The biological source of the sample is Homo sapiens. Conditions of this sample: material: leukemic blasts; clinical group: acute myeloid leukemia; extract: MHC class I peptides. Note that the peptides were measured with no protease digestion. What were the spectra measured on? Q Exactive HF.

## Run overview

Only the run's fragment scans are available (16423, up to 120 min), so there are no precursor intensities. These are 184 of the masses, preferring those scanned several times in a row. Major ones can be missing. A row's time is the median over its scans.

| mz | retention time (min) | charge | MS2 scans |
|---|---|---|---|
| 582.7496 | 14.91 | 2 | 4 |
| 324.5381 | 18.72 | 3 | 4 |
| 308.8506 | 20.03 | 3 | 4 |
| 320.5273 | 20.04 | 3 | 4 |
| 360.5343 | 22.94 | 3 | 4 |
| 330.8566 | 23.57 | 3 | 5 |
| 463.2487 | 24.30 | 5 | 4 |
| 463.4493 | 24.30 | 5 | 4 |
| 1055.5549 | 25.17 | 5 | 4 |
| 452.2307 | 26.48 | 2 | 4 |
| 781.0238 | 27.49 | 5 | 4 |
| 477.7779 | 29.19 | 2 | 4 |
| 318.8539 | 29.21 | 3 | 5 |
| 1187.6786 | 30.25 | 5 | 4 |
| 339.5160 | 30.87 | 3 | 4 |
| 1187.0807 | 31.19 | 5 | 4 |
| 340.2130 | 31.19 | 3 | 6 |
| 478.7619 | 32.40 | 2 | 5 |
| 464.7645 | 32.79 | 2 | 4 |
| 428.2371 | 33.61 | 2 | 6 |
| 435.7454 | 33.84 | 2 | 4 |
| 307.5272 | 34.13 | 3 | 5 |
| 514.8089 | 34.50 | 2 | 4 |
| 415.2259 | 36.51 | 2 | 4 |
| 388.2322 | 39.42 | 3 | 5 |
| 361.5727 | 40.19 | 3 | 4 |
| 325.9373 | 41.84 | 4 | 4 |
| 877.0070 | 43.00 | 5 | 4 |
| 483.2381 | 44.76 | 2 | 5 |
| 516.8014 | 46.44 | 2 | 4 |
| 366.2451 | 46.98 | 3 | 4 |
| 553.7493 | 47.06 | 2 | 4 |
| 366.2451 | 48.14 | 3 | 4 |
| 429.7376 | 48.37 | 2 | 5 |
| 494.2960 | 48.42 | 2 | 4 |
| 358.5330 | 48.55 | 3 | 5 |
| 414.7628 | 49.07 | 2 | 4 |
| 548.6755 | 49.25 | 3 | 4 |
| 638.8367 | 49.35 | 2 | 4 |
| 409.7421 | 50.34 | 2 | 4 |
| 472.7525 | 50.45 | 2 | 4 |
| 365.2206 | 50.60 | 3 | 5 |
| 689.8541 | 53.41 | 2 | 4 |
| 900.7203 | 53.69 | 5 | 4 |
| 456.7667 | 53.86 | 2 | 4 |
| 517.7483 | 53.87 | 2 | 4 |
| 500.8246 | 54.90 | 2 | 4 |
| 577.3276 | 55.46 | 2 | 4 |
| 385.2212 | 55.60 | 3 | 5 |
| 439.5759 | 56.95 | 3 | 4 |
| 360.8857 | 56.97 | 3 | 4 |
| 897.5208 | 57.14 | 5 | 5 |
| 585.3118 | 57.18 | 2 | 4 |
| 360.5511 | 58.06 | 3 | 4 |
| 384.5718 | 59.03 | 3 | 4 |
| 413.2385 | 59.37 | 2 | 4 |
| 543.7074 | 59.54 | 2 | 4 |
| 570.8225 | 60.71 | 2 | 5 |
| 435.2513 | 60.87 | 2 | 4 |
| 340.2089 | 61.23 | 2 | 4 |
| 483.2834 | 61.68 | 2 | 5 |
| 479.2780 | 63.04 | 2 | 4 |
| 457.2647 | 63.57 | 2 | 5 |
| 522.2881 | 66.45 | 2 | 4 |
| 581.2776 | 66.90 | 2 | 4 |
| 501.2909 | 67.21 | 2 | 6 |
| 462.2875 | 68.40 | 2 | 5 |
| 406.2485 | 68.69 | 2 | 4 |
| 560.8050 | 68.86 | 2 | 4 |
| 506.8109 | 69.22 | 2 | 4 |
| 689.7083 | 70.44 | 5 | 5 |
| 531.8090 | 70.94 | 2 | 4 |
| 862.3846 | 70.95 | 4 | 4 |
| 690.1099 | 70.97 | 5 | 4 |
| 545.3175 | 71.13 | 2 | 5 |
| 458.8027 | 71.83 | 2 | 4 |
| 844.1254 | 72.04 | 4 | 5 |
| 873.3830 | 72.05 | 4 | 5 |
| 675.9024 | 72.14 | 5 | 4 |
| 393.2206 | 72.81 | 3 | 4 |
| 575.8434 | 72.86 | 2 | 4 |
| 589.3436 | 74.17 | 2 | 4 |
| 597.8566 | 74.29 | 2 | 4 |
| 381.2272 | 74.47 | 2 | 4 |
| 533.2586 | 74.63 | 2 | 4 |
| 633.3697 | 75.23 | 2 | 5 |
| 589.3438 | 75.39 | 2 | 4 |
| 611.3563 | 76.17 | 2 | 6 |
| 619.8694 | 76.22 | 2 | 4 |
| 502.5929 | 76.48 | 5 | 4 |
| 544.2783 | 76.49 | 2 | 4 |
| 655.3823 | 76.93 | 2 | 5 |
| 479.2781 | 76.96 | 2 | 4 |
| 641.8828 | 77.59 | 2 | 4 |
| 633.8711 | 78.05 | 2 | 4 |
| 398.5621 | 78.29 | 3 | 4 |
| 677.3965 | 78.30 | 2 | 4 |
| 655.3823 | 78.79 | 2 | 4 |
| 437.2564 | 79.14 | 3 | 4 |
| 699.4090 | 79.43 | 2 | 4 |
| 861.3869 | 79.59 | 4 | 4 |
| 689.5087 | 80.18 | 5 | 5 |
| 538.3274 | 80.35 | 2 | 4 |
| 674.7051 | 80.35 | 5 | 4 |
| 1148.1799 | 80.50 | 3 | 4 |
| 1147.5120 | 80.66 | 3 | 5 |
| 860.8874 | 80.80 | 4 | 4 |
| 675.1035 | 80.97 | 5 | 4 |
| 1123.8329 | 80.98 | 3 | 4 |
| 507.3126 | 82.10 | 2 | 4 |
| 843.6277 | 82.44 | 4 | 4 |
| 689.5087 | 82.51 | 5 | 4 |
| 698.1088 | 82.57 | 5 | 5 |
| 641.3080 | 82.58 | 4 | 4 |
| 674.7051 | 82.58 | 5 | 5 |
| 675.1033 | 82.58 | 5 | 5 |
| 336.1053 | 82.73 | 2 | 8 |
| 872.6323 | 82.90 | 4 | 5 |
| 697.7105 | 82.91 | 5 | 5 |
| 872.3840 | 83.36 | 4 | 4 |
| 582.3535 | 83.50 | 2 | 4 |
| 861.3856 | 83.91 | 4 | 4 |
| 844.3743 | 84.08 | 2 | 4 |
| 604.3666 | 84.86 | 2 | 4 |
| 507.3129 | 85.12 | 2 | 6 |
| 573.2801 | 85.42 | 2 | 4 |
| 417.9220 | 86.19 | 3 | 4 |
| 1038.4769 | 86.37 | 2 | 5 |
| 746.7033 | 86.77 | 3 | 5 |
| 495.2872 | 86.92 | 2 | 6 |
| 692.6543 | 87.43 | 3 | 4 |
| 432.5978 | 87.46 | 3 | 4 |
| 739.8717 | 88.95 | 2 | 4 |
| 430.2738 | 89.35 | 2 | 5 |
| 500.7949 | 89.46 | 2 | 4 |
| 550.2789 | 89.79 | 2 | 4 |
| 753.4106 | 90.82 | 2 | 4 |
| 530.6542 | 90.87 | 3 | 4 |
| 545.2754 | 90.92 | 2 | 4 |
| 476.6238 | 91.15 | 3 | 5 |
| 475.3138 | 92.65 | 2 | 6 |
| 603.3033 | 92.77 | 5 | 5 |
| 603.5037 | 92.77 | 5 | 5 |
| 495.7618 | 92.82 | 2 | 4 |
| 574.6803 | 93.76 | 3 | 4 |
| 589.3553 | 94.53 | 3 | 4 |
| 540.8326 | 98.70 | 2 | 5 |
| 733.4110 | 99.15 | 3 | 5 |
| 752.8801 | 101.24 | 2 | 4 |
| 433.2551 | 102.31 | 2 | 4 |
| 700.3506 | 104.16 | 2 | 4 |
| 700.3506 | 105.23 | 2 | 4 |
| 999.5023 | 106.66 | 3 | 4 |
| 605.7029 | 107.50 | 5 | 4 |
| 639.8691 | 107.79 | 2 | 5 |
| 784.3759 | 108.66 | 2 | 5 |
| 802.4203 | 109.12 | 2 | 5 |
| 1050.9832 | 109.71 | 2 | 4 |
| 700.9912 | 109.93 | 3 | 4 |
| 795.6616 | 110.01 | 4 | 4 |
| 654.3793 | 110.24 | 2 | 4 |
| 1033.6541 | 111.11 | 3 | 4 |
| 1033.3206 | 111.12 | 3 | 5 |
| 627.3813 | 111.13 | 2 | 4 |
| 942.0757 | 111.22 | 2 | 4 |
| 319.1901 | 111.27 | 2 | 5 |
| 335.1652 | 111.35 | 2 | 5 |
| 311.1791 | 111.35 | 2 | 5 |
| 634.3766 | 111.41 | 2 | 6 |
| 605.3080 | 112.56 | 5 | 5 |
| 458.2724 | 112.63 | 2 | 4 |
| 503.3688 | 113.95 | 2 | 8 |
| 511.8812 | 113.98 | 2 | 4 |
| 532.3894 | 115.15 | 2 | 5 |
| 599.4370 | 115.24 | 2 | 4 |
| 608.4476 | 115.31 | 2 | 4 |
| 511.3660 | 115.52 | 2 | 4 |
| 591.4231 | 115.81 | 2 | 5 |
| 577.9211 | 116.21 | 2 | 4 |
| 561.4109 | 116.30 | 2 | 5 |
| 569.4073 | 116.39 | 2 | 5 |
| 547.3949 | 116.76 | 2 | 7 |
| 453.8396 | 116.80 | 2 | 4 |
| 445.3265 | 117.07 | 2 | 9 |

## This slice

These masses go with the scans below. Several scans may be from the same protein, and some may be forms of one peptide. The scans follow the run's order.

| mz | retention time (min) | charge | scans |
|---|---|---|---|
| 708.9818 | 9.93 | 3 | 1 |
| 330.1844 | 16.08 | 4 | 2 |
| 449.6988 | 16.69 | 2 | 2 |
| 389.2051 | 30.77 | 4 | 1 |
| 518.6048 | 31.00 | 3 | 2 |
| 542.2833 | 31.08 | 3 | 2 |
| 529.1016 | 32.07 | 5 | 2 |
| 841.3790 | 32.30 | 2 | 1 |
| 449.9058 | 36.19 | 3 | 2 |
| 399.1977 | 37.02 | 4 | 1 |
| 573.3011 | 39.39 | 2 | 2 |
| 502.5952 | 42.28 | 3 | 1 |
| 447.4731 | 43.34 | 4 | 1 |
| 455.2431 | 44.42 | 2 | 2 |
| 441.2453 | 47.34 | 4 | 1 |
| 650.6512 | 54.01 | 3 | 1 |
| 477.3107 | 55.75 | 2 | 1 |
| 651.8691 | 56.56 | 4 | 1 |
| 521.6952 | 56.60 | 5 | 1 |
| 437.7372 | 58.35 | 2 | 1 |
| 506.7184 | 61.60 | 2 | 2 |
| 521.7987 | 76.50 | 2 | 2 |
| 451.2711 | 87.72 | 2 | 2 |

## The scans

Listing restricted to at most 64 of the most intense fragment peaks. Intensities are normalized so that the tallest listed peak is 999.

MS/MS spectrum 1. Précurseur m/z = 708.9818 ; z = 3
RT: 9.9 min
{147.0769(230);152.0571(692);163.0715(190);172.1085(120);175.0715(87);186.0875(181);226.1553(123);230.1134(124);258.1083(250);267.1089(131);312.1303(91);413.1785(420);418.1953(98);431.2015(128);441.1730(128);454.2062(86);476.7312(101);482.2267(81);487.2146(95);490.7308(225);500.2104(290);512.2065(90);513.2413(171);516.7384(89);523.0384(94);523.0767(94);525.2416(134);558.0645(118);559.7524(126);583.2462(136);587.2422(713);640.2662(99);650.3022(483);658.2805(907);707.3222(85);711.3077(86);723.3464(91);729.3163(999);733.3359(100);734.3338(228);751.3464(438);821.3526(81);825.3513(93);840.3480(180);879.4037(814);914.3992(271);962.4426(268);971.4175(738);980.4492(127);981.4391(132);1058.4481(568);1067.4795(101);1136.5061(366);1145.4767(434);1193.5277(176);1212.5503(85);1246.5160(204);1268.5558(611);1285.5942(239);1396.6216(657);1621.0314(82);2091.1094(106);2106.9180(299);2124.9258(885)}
Identified fragments:
147.0769	y1
413.1785	y3
500.2104	y4
587.2422	y5
658.2805	y6
729.3163	y7
914.3992	y9
971.4175	y10
1058.4481	y11
1145.4767	y12
1246.5160	y13
513.2413	b5
650.3022	b6
751.3464	b7
879.4037	b8
980.4492	b9
490.7308	b9^2
1067.4795	b10
1268.5558	b13
1396.6216	b14
734.3338	b15^2
258.1083	y2-H2O
640.2662	y6-H2O
711.3077	y7-H2O
840.3480	y8-NH3
733.3359	b7-H2O
431.2015	b8-H2O^2
962.4426	b9-H2O
525.2416	b10-H2O^2
1136.5061	b11-H2O
1193.5277	b12-H2O
2124.9258	precursor
175.0715	int(SS)
186.0875	int(GQ)
230.1134	int(TQ)
267.1089	int(HE)
312.1303	int(SSH)
418.1953	int(TQTS)
441.1730	int(SSHE)
Candidate: [Gln->pyro-Glu]-QSGTRHTQTSSGGQAASSHEQ, 99%

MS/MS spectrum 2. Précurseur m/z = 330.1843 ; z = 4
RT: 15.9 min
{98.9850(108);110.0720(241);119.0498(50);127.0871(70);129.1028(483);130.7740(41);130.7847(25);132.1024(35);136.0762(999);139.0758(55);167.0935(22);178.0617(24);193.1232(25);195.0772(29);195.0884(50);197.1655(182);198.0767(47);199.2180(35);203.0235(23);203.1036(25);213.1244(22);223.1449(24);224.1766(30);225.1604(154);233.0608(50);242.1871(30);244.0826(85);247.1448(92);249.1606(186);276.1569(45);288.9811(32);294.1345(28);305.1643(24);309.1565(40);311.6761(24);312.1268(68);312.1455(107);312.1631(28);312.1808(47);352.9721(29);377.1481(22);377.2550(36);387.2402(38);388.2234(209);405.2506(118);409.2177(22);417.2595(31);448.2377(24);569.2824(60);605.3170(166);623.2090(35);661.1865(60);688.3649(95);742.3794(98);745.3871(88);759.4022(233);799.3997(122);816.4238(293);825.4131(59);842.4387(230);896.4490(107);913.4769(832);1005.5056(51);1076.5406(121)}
Identified fragments:
409.2177	y3
311.6761	y5^2
759.4022	y6
816.4238	y7
913.4769	y8
305.1643	y8^3
1076.5406	y9
242.1871	b2
405.2506	b3
605.3170	y5-NH3
742.3794	y6-NH3
799.3997	y7-NH3
896.4490	y8-NH3
224.1766	b2-H2O
225.1604	b2-NH3
387.2402	b3-H2O
388.2234	b3-NH3
377.2550	a3
167.0935	int(GH-CO)
195.0884	int(GH)
110.0720	Imm-H
136.0762	Imm-Y
Candidate: KIYPGHGRRYA, 99%

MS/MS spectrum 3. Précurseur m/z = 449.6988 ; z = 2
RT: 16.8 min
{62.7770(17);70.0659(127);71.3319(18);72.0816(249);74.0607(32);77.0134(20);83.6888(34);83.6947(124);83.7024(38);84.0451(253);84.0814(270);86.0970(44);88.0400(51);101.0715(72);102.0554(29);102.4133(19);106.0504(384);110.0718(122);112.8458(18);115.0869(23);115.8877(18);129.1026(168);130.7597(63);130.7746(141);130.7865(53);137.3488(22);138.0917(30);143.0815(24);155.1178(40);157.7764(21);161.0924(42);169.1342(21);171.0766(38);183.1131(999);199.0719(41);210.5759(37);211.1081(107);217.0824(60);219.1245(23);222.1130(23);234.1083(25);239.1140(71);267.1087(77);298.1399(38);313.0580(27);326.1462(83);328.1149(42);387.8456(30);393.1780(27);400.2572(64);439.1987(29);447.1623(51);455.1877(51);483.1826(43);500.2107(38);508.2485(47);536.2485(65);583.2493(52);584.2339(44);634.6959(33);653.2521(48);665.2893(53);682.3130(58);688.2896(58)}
Identified fragments:
106.0504	y1
234.1083	y2
500.2107	y4
688.2896	y6
211.1081	b2
298.1399	b3
536.2485	b5
665.2893	b6
88.0400	y1-H2O
217.0824	y2-NH3
483.1826	y4-NH3
583.2493	y5-H2O
584.2339	y5-NH3
84.0451	a1
183.1131	a2
508.2485	a5
239.1140	int(TH)
267.1087	int(HE)
326.1462	int(STH)
455.1877	int(STHE)
72.0816	Imm-V
74.0607	Imm-T
101.0715	Imm-Q
102.0554	Imm-E
110.0718	Imm-H
Candidate: [Gln->pyro-Glu]-QVSTHEQS, 99%

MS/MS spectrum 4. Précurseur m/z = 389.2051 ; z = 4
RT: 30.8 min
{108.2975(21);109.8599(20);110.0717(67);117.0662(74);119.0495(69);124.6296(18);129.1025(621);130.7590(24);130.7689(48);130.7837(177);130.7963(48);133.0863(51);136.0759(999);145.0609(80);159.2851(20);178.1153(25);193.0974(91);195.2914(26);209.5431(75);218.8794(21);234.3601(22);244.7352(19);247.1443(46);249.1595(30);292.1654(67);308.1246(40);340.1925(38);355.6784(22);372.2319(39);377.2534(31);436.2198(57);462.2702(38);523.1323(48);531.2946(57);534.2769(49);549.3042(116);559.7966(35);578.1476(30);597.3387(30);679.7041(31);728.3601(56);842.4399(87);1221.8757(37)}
Identified fragments:
842.4399	y7
559.7966	y9^2
145.0609	b2
308.1246	b3
436.2198	b4
549.3042	b5
534.2769	y4-NH3
728.3601	y6-NH3
531.2946	b5-H2O
117.0662	a2
292.1654	int(YK)
462.2702	int(GYKI)
110.0717	Imm-H
136.0759	Imm-Y
Candidate: SGYKIYPGHGRRY, 90%

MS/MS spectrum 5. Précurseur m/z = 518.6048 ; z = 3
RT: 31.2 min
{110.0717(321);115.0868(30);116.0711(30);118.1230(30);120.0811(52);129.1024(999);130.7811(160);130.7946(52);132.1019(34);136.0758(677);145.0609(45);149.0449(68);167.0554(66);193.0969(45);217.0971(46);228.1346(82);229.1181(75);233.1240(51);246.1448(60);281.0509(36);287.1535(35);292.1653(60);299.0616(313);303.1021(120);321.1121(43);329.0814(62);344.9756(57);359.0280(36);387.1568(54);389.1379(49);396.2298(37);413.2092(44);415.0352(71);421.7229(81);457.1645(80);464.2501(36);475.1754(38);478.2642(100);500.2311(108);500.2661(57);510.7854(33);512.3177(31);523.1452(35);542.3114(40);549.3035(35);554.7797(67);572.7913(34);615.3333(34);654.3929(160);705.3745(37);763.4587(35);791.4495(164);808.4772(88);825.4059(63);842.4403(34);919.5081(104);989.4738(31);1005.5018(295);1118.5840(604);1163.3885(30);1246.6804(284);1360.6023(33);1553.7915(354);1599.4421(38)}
The same neutral mass as scan 4, at another charge and at about the same time. The peaks in common include scan 4's b2, b5 and y7.
Identified fragments:
842.4403	y7
421.7229	y7^2
1005.5018	y8
1118.5840	y9
1246.6804	y10
705.3745	y11^2
145.0609	b2
549.3035	b5
825.4059	y7-NH3
413.2092	y7-NH3^2
615.3333	y10-NH3^2
1553.7915	precursor
110.0717	Imm-H
136.0758	Imm-Y
Candidate: SGYKIYPGHGRRY, 90%

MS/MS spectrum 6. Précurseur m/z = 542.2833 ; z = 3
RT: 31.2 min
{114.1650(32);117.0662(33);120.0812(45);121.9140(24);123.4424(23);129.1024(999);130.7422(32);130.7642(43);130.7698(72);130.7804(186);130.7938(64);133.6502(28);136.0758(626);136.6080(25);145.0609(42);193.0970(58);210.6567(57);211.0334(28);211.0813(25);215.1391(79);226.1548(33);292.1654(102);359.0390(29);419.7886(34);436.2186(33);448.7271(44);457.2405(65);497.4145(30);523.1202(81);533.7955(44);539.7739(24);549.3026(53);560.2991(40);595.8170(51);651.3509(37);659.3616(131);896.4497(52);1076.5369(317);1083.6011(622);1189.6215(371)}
Against scan 5, the neutral mass is about 71.04 Da heavier. The peaks in common include that scan's b2 and b5. Shifted by that mass, divided by the ion's charge: scan 5's y7^2 to 457.2405 (y8^2 here), y8 to 1076.5369 (y9 here), y9 to 1189.6215 (y10 here).
Identified fragments:
457.2405	y8^2
1076.5369	y9
1189.6215	y10
659.3616	y11^2
145.0609	b2
436.2186	b4
549.3026	b5
896.4497	y8-NH3
448.7271	y8-NH3^2
117.0662	a2
136.0758	Imm-Y
Candidate: SGYKIYPGHGRRYA, 90%

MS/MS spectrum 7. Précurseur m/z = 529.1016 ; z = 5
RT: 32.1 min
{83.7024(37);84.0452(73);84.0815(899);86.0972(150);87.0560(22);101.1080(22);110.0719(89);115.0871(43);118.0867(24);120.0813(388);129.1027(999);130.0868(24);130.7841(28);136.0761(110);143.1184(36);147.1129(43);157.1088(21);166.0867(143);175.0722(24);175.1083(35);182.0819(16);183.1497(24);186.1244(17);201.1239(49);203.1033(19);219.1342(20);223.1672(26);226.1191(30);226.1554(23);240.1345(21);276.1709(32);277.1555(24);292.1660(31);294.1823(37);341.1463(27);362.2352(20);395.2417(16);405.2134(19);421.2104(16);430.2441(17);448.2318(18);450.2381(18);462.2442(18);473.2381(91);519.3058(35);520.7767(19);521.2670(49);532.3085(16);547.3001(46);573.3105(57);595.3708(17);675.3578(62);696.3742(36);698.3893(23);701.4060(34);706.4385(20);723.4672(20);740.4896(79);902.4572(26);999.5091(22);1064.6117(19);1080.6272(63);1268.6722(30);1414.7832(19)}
Identified fragments:
166.0867	y1
294.1823	y2
698.3893	y5
129.1027	b2^2
740.4896	b6
1080.6272	b9
276.1709	y2-H2O
277.1555	y2-NH3
723.4672	b6-NH3
362.2352	b6-NH3^2
532.3085	b9-NH3^2
101.1080	a1
226.1191	int(QP)
292.1660	int(KY)
341.1463	int(PQD)
405.2134	int(KEF)
421.2104	int(YKE)
84.0452	Imm-E-H2O
84.0815	Imm-K-NH3
120.0813	Imm-F
136.0761	Imm-Y
Candidate: KKRKAQPQDSRGGSKKYKEFKF, 90%

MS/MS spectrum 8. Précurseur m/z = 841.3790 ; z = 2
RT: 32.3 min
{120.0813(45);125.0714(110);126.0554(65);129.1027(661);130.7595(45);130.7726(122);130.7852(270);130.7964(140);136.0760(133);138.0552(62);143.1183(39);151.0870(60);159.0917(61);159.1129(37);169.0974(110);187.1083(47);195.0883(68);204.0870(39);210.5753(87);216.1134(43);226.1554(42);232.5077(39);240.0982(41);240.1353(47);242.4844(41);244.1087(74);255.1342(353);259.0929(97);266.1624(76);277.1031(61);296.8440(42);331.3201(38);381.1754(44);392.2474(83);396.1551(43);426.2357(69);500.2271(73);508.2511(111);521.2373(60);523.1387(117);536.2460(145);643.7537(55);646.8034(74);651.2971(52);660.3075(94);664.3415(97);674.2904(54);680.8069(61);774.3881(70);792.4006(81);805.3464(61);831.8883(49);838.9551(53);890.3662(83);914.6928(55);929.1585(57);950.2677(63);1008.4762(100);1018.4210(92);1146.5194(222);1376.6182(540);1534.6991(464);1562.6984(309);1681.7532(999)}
Identified fragments:
500.2271	y4
674.2904	y6
890.3662	y8
1018.4210	y9
1146.5194	y10
536.2460	b5
664.3415	b6
792.4006	b7
1008.4762	b9
660.3075	b12^2
1376.6182	b13
1562.6984	b14
381.1754	b4-H2O
774.3881	b7-H2O
651.2971	b12-H2O^2
508.2511	a5
1534.6991	a14
1681.7532	precursor
159.0917	Imm-W
Candidate: [Gln->pyro-Glu]-QVSTHKQSESSHGWT, 99%

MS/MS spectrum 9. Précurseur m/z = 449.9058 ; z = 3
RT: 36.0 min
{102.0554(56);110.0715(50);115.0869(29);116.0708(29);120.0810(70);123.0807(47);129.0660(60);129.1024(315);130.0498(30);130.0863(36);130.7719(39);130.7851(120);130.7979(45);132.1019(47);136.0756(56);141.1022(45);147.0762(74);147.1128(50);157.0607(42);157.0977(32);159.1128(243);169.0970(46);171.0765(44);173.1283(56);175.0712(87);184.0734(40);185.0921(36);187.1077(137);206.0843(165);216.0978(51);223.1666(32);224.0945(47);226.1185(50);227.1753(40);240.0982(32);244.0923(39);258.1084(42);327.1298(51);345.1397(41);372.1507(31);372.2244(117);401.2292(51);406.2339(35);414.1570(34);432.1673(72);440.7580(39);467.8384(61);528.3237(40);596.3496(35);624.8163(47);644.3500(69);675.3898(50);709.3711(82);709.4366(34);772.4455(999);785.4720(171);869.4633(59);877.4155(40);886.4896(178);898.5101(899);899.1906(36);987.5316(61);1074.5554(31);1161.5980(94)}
Identified fragments:
147.1128	y1
372.2244	y3
528.3237	y4
675.3898	y5
772.4455	y6
886.4896	y7
987.5316	y8
1074.5554	y9
1161.5980	y10
624.8163	y11^2
187.1077	b2
129.1024	y1-H2O
130.0863	y1-NH3
869.4633	y7-NH3
169.0970	b2-H2O
159.1128	a2
401.2292	int(PFR)
120.0810	Imm-F
Candidate: VSSSTNPFRPQK, 99%

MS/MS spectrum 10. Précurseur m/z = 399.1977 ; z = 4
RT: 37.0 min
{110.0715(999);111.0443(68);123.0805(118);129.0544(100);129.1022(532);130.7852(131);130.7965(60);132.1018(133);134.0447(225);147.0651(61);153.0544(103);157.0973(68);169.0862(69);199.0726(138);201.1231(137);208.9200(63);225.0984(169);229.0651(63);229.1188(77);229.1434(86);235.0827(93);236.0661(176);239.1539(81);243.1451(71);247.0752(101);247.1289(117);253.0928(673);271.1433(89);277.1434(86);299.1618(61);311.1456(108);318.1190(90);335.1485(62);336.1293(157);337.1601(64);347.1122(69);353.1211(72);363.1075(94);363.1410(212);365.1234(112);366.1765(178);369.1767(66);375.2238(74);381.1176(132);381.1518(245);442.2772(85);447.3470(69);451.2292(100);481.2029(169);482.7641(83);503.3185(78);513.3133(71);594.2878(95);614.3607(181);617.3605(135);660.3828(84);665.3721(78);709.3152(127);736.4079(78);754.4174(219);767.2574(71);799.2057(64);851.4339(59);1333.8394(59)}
Identified fragments:
134.0447	y1
247.1289	y2
375.2238	y3
503.3185	y4
617.3605	y5
754.4174	y6
247.0752	b2
229.1188	y2-H2O
736.4079	y6-H2O
851.4339	y7-H2O
482.7641	y8-H2O^2
229.0651	b2-H2O
366.1765	int(DHL)
481.2029	int(DHLD)
110.0715	Imm-H
Candidate: MDHLDIDHNKKID, 99%

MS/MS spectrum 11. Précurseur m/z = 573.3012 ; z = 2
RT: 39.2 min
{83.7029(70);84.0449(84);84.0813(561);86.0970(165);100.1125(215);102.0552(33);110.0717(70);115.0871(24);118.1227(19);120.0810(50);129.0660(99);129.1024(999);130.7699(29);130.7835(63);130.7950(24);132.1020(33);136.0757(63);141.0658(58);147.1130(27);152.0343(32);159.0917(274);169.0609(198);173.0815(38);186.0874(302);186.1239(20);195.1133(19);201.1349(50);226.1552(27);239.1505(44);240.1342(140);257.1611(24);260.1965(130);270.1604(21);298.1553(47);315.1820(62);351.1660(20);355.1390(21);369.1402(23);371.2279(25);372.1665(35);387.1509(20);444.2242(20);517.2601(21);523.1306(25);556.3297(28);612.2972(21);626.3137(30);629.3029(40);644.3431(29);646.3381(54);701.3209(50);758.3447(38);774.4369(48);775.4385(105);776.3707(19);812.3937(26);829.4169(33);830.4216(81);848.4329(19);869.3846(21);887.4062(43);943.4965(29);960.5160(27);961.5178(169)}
Identified fragments:
132.1020	y1
260.1965	y2
646.3381	y5
774.4369	y6
960.5160	y7
186.0874	b2
372.1665	b3
629.3029	b5
758.3447	b6
371.2279	y3-NH3
943.4965	y7-NH3
169.0609	b2-NH3
355.1390	b3-NH3
869.3846	b7-NH3
369.1402	int(EEQ-H2O)
387.1509	int(EEQ)
444.2242	int(WKE)
84.0449	Imm-E-H2O
84.0813	Imm-K-NH3
86.0970	Imm-L/I
102.0552	Imm-E
159.0917	Imm-W
Candidate: GQWKEEQKL, 99%

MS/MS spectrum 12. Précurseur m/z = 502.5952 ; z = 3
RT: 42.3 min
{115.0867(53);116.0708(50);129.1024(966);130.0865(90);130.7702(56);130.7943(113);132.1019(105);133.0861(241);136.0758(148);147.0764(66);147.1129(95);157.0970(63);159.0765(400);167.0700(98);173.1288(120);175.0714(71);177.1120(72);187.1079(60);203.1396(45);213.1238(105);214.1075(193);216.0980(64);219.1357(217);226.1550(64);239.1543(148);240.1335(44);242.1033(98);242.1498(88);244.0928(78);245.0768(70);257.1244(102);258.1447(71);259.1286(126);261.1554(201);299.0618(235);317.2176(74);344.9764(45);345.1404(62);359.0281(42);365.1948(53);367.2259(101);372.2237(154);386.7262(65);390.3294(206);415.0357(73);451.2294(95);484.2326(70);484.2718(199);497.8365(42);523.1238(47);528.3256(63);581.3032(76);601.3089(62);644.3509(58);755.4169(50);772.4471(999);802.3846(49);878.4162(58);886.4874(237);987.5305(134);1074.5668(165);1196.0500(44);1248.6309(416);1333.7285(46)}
Compared with scan 9, this peptide measures about 158.07 Da heavier. Shared peaks include scan 9's y1, y3, y4, y6, y7, y8 and y9.
Identified fragments:
147.1129	y1
372.2237	y3
528.3256	y4
772.4471	y6
386.7262	y6^2
886.4874	y7
987.5305	y8
1074.5668	y9
581.3032	y10^2
1248.6309	y11
159.0765	b2
258.1447	b3
129.1024	y1-H2O
130.0865	y1-NH3
755.4169	y6-NH3
240.1335	b3-H2O
Candidate: TGVSSSTNPFRPQK, 99%

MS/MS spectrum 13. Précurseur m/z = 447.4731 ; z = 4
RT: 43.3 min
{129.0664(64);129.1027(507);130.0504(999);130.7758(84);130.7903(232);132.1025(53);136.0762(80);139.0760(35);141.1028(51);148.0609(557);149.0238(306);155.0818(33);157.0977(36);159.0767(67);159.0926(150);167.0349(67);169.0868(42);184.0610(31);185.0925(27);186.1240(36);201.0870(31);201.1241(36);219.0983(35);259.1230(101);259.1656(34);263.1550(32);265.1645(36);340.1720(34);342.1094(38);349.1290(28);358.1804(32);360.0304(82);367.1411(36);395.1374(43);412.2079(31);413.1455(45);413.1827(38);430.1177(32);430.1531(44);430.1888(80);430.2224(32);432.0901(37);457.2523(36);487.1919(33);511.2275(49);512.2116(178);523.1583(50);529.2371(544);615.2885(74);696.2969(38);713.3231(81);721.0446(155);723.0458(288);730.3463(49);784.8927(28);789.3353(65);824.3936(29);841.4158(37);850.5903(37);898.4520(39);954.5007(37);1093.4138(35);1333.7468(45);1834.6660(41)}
Identified fragments:
148.0609	y1
219.0983	y2
529.2371	b4
713.3231	b6
841.4158	b7
954.5007	b8
784.8927	b14^2
130.0504	y1-H2O
201.0870	y2-H2O
511.2275	b4-H2O
512.2116	b4-NH3
696.2969	b6-NH3
824.3936	b7-NH3
412.2079	b7-H2O^2
129.0664	int(AG)
157.0977	int(PS-CO)
185.0925	int(PS)
159.0926	Imm-W
Candidate: QERDPSKIKWGDAGAE, 90%

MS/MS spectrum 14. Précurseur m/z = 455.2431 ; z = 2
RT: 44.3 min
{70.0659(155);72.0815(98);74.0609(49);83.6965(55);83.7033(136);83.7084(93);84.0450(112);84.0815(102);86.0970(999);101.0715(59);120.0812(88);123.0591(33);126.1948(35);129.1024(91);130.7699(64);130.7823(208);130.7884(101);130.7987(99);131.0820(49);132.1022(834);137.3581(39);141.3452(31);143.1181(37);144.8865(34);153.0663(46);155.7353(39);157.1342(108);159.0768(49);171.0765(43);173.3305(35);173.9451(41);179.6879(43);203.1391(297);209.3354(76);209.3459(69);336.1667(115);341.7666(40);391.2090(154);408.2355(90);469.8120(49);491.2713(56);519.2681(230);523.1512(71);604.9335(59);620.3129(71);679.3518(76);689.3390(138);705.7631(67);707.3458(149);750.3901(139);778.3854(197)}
Identified fragments:
132.1022	y1
203.1391	y2
391.2090	b3
519.2681	b4
620.3129	b5
707.3458	b6
778.3854	b7
689.3390	b6-H2O
491.2713	a4
679.3518	a6
750.3901	a7
131.0820	int(SA-CO)
159.0768	int(SA)
74.0609	Imm-T
84.0450	Imm-Q-NH3
86.0970	Imm-L/I
101.0715	Imm-Q
120.0812	Imm-F
Candidate: RSFQTSAI, 99%

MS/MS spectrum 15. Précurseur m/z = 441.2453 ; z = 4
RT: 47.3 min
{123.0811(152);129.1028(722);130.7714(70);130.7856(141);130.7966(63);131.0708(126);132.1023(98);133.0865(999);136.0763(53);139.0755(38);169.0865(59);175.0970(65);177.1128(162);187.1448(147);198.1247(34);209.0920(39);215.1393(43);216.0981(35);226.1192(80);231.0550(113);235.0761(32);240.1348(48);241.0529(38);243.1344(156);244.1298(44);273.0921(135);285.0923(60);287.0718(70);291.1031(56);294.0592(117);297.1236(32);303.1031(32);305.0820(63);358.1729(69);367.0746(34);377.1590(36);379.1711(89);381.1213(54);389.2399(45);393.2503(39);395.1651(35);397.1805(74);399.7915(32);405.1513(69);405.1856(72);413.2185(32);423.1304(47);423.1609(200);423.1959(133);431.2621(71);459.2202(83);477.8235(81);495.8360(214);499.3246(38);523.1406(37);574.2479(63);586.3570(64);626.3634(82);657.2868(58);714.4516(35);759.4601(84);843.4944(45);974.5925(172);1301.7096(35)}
Identified fragments:
132.1023	y1
389.2399	y3
759.4601	y6
974.5925	y8
244.1298	b2
358.1729	b3
459.2202	b4
574.2479	b5
243.1344	y2-H2O
586.3570	y10-NH3^2
226.1192	b2-H2O
657.2868	b6-H2O
Candidate: DKNTDTLSKKELKEL, 99%

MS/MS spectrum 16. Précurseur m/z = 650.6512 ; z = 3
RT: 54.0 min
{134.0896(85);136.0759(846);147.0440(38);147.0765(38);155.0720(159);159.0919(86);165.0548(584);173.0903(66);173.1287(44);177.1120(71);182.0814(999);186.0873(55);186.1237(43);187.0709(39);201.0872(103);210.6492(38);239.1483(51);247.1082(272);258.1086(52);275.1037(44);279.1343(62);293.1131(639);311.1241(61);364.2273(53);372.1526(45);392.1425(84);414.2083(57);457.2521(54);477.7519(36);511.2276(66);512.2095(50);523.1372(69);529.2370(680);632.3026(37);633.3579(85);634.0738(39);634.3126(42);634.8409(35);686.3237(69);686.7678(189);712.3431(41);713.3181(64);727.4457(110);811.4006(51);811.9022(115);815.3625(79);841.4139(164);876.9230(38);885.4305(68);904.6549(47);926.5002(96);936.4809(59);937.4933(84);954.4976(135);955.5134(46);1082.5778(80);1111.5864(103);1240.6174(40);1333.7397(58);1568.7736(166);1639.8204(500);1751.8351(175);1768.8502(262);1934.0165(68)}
Compared with scan 13, this peptide measures about 163.07 Da heavier. Recurring here: scan 13's b4, b6, b7 and b8. Shifted by that mass: that scan's y1 to 311.1241 (y2 here).
Identified fragments:
182.0814	y1
311.1241	y2
258.1086	b2
414.2083	b3
529.2370	b4
713.3181	b6
841.4139	b7
954.4976	b8
477.7519	b8^2
1082.5778	b9
634.8409	b10^2
1568.7736	b14
1639.8204	b15
1768.8502	b16
293.1131	y2-H2O
511.2276	b4-H2O
512.2095	b4-NH3
936.4809	b8-H2O
712.3431	b12-NH3^2
811.4006	b15-H2O^2
811.9022	b15-NH3^2
1751.8351	b16-NH3
926.5002	a8
173.0903	int(AE-CO)
187.0709	int(DA)
201.0872	int(AE)
136.0759	Imm-Y
159.0919	Imm-W
Candidate: QERDPSKIKWGDAGAEY, 99%

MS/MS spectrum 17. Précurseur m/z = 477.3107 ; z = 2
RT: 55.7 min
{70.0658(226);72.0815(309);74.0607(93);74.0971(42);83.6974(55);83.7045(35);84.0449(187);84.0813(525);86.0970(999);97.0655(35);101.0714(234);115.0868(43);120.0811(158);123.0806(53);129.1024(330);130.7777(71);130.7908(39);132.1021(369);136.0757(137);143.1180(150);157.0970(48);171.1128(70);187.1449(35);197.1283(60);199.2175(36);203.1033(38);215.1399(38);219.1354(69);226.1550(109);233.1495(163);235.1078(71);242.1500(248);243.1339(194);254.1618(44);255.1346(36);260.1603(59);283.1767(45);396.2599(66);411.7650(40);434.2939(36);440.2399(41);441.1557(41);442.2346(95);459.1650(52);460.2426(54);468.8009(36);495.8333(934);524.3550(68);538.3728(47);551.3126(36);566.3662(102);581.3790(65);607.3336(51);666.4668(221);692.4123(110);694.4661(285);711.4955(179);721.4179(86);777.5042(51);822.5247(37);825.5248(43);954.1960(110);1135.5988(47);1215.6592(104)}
Identified fragments:
132.1021	y1
260.1603	y2
825.5248	y8
226.1550	b2
524.3550	b5
581.3790	b6
694.4661	b7
822.5247	b8
411.7650	b8^2
242.1500	y2-H2O
243.1339	y2-NH3
666.4668	a7
468.8009	precursor-NH3^2
396.2599	int(PKAV)
566.3662	int(PKAVGL)
70.0658	Imm-P
72.0815	Imm-V
84.0449	Imm-Q-NH3
84.0813	Imm-K-NH3
86.0970	Imm-L/I
101.0714	Imm-Q
Candidate: KPKAVGLQL, 95%

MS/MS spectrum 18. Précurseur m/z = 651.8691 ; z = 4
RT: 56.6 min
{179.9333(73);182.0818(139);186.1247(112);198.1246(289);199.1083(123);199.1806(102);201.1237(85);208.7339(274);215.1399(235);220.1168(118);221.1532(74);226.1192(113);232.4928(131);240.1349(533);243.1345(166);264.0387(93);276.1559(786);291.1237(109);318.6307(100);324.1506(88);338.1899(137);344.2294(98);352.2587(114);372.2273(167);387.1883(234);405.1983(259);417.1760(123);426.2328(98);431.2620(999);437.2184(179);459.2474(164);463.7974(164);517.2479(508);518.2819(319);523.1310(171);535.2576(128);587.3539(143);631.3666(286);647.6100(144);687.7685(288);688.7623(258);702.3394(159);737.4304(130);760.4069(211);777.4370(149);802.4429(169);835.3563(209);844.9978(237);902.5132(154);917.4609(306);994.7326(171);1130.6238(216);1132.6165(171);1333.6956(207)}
Identified fragments:
276.1559	y2
405.1983	y3
518.2819	y4
631.3666	y5
760.4069	y6
1130.6238	y9
737.4304	y12^2
344.2294	b3
587.3539	b5
802.4429	b7
917.4609	b8
387.1883	y3-H2O
198.1246	b2-H2O
199.1083	b2-NH3
647.6100	precursor-NH3^4
372.2273	int(KKD)
Candidate: SKKDKNTDTLSKKELKELLEKE, 99%

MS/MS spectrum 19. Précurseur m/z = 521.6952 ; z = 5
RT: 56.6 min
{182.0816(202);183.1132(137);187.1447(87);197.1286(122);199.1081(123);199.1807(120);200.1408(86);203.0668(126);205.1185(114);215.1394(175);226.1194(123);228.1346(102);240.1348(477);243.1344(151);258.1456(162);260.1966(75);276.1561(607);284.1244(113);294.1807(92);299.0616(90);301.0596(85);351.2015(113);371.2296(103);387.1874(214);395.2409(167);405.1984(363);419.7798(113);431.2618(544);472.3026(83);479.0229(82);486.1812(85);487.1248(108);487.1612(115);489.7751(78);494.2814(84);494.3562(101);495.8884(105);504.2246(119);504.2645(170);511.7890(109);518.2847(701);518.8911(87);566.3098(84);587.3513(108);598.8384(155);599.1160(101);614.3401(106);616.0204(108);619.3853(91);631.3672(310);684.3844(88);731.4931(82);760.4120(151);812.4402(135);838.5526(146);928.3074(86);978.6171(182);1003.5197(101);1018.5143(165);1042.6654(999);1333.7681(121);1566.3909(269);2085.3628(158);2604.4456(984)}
Same neutral mass as scan 18, in a different charge state and at about the same time. The peaks in common include that scan's b5, y2, y3, y4, y5 and y6.
Identified fragments:
276.1561	y2
405.1984	y3
518.2847	y4
631.3672	y5
760.4120	y6
587.3513	b5
294.1807	b5^2
351.2015	b6^2
1018.5143	b9
566.3098	b10^2
258.1456	y2-H2O
387.1874	y3-H2O
614.3401	y5-NH3
199.1081	b2-NH3
2604.4456	precursor
371.2296	int(KEL)
Candidate: SKKDKNTDTLSKKELKELLEKE, 90%

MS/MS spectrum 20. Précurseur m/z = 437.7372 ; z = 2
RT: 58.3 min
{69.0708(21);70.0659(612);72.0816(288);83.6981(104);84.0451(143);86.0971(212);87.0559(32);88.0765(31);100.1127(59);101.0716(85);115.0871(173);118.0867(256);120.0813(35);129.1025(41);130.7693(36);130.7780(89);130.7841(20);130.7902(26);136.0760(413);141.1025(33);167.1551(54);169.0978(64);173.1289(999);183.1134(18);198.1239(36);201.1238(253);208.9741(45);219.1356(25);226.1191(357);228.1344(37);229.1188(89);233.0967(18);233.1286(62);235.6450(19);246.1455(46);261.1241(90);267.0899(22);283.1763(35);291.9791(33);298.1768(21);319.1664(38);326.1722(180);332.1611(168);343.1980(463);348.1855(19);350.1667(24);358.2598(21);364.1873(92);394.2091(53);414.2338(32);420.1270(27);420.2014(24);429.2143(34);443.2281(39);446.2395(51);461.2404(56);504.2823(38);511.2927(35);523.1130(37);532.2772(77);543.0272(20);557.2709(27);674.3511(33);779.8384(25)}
Identified fragments:
118.0867	y1
246.1455	y2
343.1980	y3
414.2338	y4
511.2927	y5
674.3511	y6
201.1238	b2
364.1873	b3
461.2404	b4
532.2772	b5
228.1344	y2-H2O
229.1188	y2-NH3
326.1722	y3-NH3
183.1134	b2-H2O
443.2281	b4-H2O
173.1289	a2
504.2823	a5
141.1025	int(PA-CO)
169.0978	int(PA)
198.1239	int(PQ-CO)
226.1191	int(PQ)
233.1286	int(YP-CO)
261.1241	int(YP)
332.1611	int(YPA)
394.2091	int(PAPQ)
429.2143	int(YPAP)
70.0659	Imm-P
72.0816	Imm-V
84.0451	Imm-Q-NH3
86.0971	Imm-L/I
101.0716	Imm-Q
136.0760	Imm-Y
Candidate: SIYPAPQV, 99%

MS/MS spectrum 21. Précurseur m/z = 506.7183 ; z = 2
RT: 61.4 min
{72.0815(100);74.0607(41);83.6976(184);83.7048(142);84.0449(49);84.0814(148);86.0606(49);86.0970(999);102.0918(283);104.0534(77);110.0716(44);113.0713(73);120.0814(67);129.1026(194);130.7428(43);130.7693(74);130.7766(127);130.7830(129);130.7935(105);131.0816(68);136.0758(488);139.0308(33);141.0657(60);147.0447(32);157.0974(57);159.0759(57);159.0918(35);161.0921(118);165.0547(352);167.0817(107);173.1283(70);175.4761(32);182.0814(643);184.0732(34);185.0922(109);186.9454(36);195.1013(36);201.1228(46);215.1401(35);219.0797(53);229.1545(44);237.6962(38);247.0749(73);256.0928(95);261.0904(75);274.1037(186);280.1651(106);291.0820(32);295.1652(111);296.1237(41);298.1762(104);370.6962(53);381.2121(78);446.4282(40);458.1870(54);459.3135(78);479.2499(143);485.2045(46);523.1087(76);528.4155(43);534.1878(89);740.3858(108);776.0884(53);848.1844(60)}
Identified fragments:
182.0814	y1
295.1652	y2
479.2499	y4
159.0759	b2
274.1037	b3
534.1878	b5
141.0657	b2-H2O
256.0928	b3-H2O
131.0816	a2
157.0974	int(PS-CO)
167.0817	int(PS-H2O)
173.1283	int(SL-CO)
185.0922	int(PS)
201.1228	int(SL)
219.0797	int(DM-CO)
247.0749	int(DM)
261.0904	int(ME)
280.1651	int(PSL-H2O)
298.1762	int(PSL)
74.0607	Imm-T
84.0449	Imm-E-H2O
86.0970	Imm-L/I
104.0534	Imm-M
136.0758	Imm-Y
Candidate: GTDMEPSLY, 99%

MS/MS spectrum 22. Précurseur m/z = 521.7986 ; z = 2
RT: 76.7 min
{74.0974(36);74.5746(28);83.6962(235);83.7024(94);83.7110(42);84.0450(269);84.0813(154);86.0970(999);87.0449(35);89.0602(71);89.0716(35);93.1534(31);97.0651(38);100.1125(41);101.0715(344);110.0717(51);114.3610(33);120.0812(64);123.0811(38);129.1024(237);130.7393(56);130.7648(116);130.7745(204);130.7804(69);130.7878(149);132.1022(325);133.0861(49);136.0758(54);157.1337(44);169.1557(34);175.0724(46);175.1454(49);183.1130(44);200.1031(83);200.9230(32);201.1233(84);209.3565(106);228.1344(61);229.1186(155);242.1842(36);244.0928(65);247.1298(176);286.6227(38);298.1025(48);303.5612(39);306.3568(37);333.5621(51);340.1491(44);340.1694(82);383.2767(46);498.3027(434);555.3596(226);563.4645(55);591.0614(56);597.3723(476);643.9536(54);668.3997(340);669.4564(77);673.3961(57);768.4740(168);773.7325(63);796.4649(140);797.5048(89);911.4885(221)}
Identified fragments:
132.1022	y1
247.1298	y2
383.2767	b3
498.3027	b4
597.3723	b5
668.3997	b6
796.4649	b7
911.4885	b8
229.1186	y2-H2O
768.4740	a7
200.1031	int(AQ)
244.0928	int(QD)
84.0450	Imm-Q-NH3
86.0970	Imm-L/I
101.0715	Imm-Q
Candidate: RILDVAQDL, 99%

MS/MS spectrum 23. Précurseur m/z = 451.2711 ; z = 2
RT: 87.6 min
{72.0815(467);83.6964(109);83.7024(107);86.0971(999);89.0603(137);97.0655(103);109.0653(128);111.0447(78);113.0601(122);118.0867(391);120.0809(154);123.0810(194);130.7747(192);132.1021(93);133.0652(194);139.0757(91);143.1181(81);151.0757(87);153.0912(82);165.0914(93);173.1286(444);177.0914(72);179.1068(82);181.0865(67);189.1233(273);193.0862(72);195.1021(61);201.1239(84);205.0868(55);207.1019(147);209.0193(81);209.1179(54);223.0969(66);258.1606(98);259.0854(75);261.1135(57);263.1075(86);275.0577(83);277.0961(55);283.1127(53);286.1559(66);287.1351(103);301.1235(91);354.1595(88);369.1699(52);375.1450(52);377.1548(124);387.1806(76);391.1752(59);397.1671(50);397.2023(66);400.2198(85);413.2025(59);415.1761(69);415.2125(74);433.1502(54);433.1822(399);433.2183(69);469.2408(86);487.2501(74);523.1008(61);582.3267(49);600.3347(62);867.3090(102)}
Identified fragments:
118.0867	y1
189.1233	y2
201.1239	b2
487.2501	b5
600.3347	b6
469.2408	b5-H2O
582.3267	b6-H2O
173.1286	a2
287.1351	int(TAN)
400.2198	int(ITAN)
72.0815	Imm-V
86.0971	Imm-L/I
Candidate: SITANILAV, 75%; or KSSPSILAV, 20%
Another sequence also explains some of the peaks.

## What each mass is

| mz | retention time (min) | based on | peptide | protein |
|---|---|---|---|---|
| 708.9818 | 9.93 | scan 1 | [Gln->pyro-Glu]-QSGTRHTQTSSGGQAASSHEQ | FLG, a contaminant |
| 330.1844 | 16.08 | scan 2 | KIYPGHGRRYA | RPL24 |
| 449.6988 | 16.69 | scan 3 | [Gln->pyro-Glu]-QVSTHEQS | FLG, a contaminant |
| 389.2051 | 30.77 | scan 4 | SGYKIYPGHGRRY | RPL24 |
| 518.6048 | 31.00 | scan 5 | SGYKIYPGHGRRY | RPL24 |
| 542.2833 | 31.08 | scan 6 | SGYKIYPGHGRRYA | RPL24 |
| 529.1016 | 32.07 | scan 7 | KKRKAQPQDSRGGSKKYKEFKF | SF3B2 |
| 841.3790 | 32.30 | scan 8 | [Gln->pyro-Glu]-QVSTHKQSESSHGWT | FLG, a contaminant |
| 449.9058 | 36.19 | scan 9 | VSSSTNPFRPQK | GNG5B (or a close relative) |
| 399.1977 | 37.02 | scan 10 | MDHLDIDHNKKID | FLG, a contaminant |
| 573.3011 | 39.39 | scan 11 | GQWKEEQKL | SEC13 |
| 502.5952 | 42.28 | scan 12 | TGVSSSTNPFRPQK | GNG5B (or a close relative) |
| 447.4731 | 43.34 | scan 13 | QERDPSKIKWGDAGAE | GAPDH |
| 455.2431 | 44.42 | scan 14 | RSFQTSAI | ATP5MC2 |
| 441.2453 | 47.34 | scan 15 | DKNTDTLSKKELKEL | FLG, a contaminant |
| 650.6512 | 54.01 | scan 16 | QERDPSKIKWGDAGAEY | GAPDH |
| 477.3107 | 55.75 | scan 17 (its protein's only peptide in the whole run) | KPKAVGLQL | SERPINB10 (rests on one peptide) |
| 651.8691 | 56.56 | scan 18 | SKKDKNTDTLSKKELKELLEKE | FLG, a contaminant |
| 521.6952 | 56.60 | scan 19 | SKKDKNTDTLSKKELKELLEKE | FLG, a contaminant |
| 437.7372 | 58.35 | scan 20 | SIYPAPQV | TUBA1B (or a close relative) |
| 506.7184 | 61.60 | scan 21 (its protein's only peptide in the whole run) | GTDMEPSLY | POLA1 (rests on one peptide) |
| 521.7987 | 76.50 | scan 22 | RILDVAQDL | CNOT1 |
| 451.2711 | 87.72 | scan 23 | SITANILAV (uncertain) | SEC13, if the peptide is right |

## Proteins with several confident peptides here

- Scans 1, 3, 8, 10, 15, 18 and 19: 6 peptides of Filaggrin (FLG, P20930), a common contaminant. These scans cover residues 19-40, 58-70, 796-810, 1120-1127 and 2625-2645 of its 4061 residues.
- Scans 2, 4, 5 and 6: 3 peptides of Large ribosomal subunit protein eL24 (RPL24, P83731). These scans cover residues 9-22 of its 157 residues.
- Scans 9 and 12: 2 peptides of Guanine nucleotide-binding protein G(I)/G(S)/G(O) subunit gamma-5B (GNG5B, A0A804HLA8). These scans cover residues 50-63 of its 68 residues. Each could also come from a close relative.
- Scans 13 and 16: 2 peptides of Glyceraldehyde-3-phosphate dehydrogenase (GAPDH, P04406). These scans cover residues 78-94 of its 335 residues.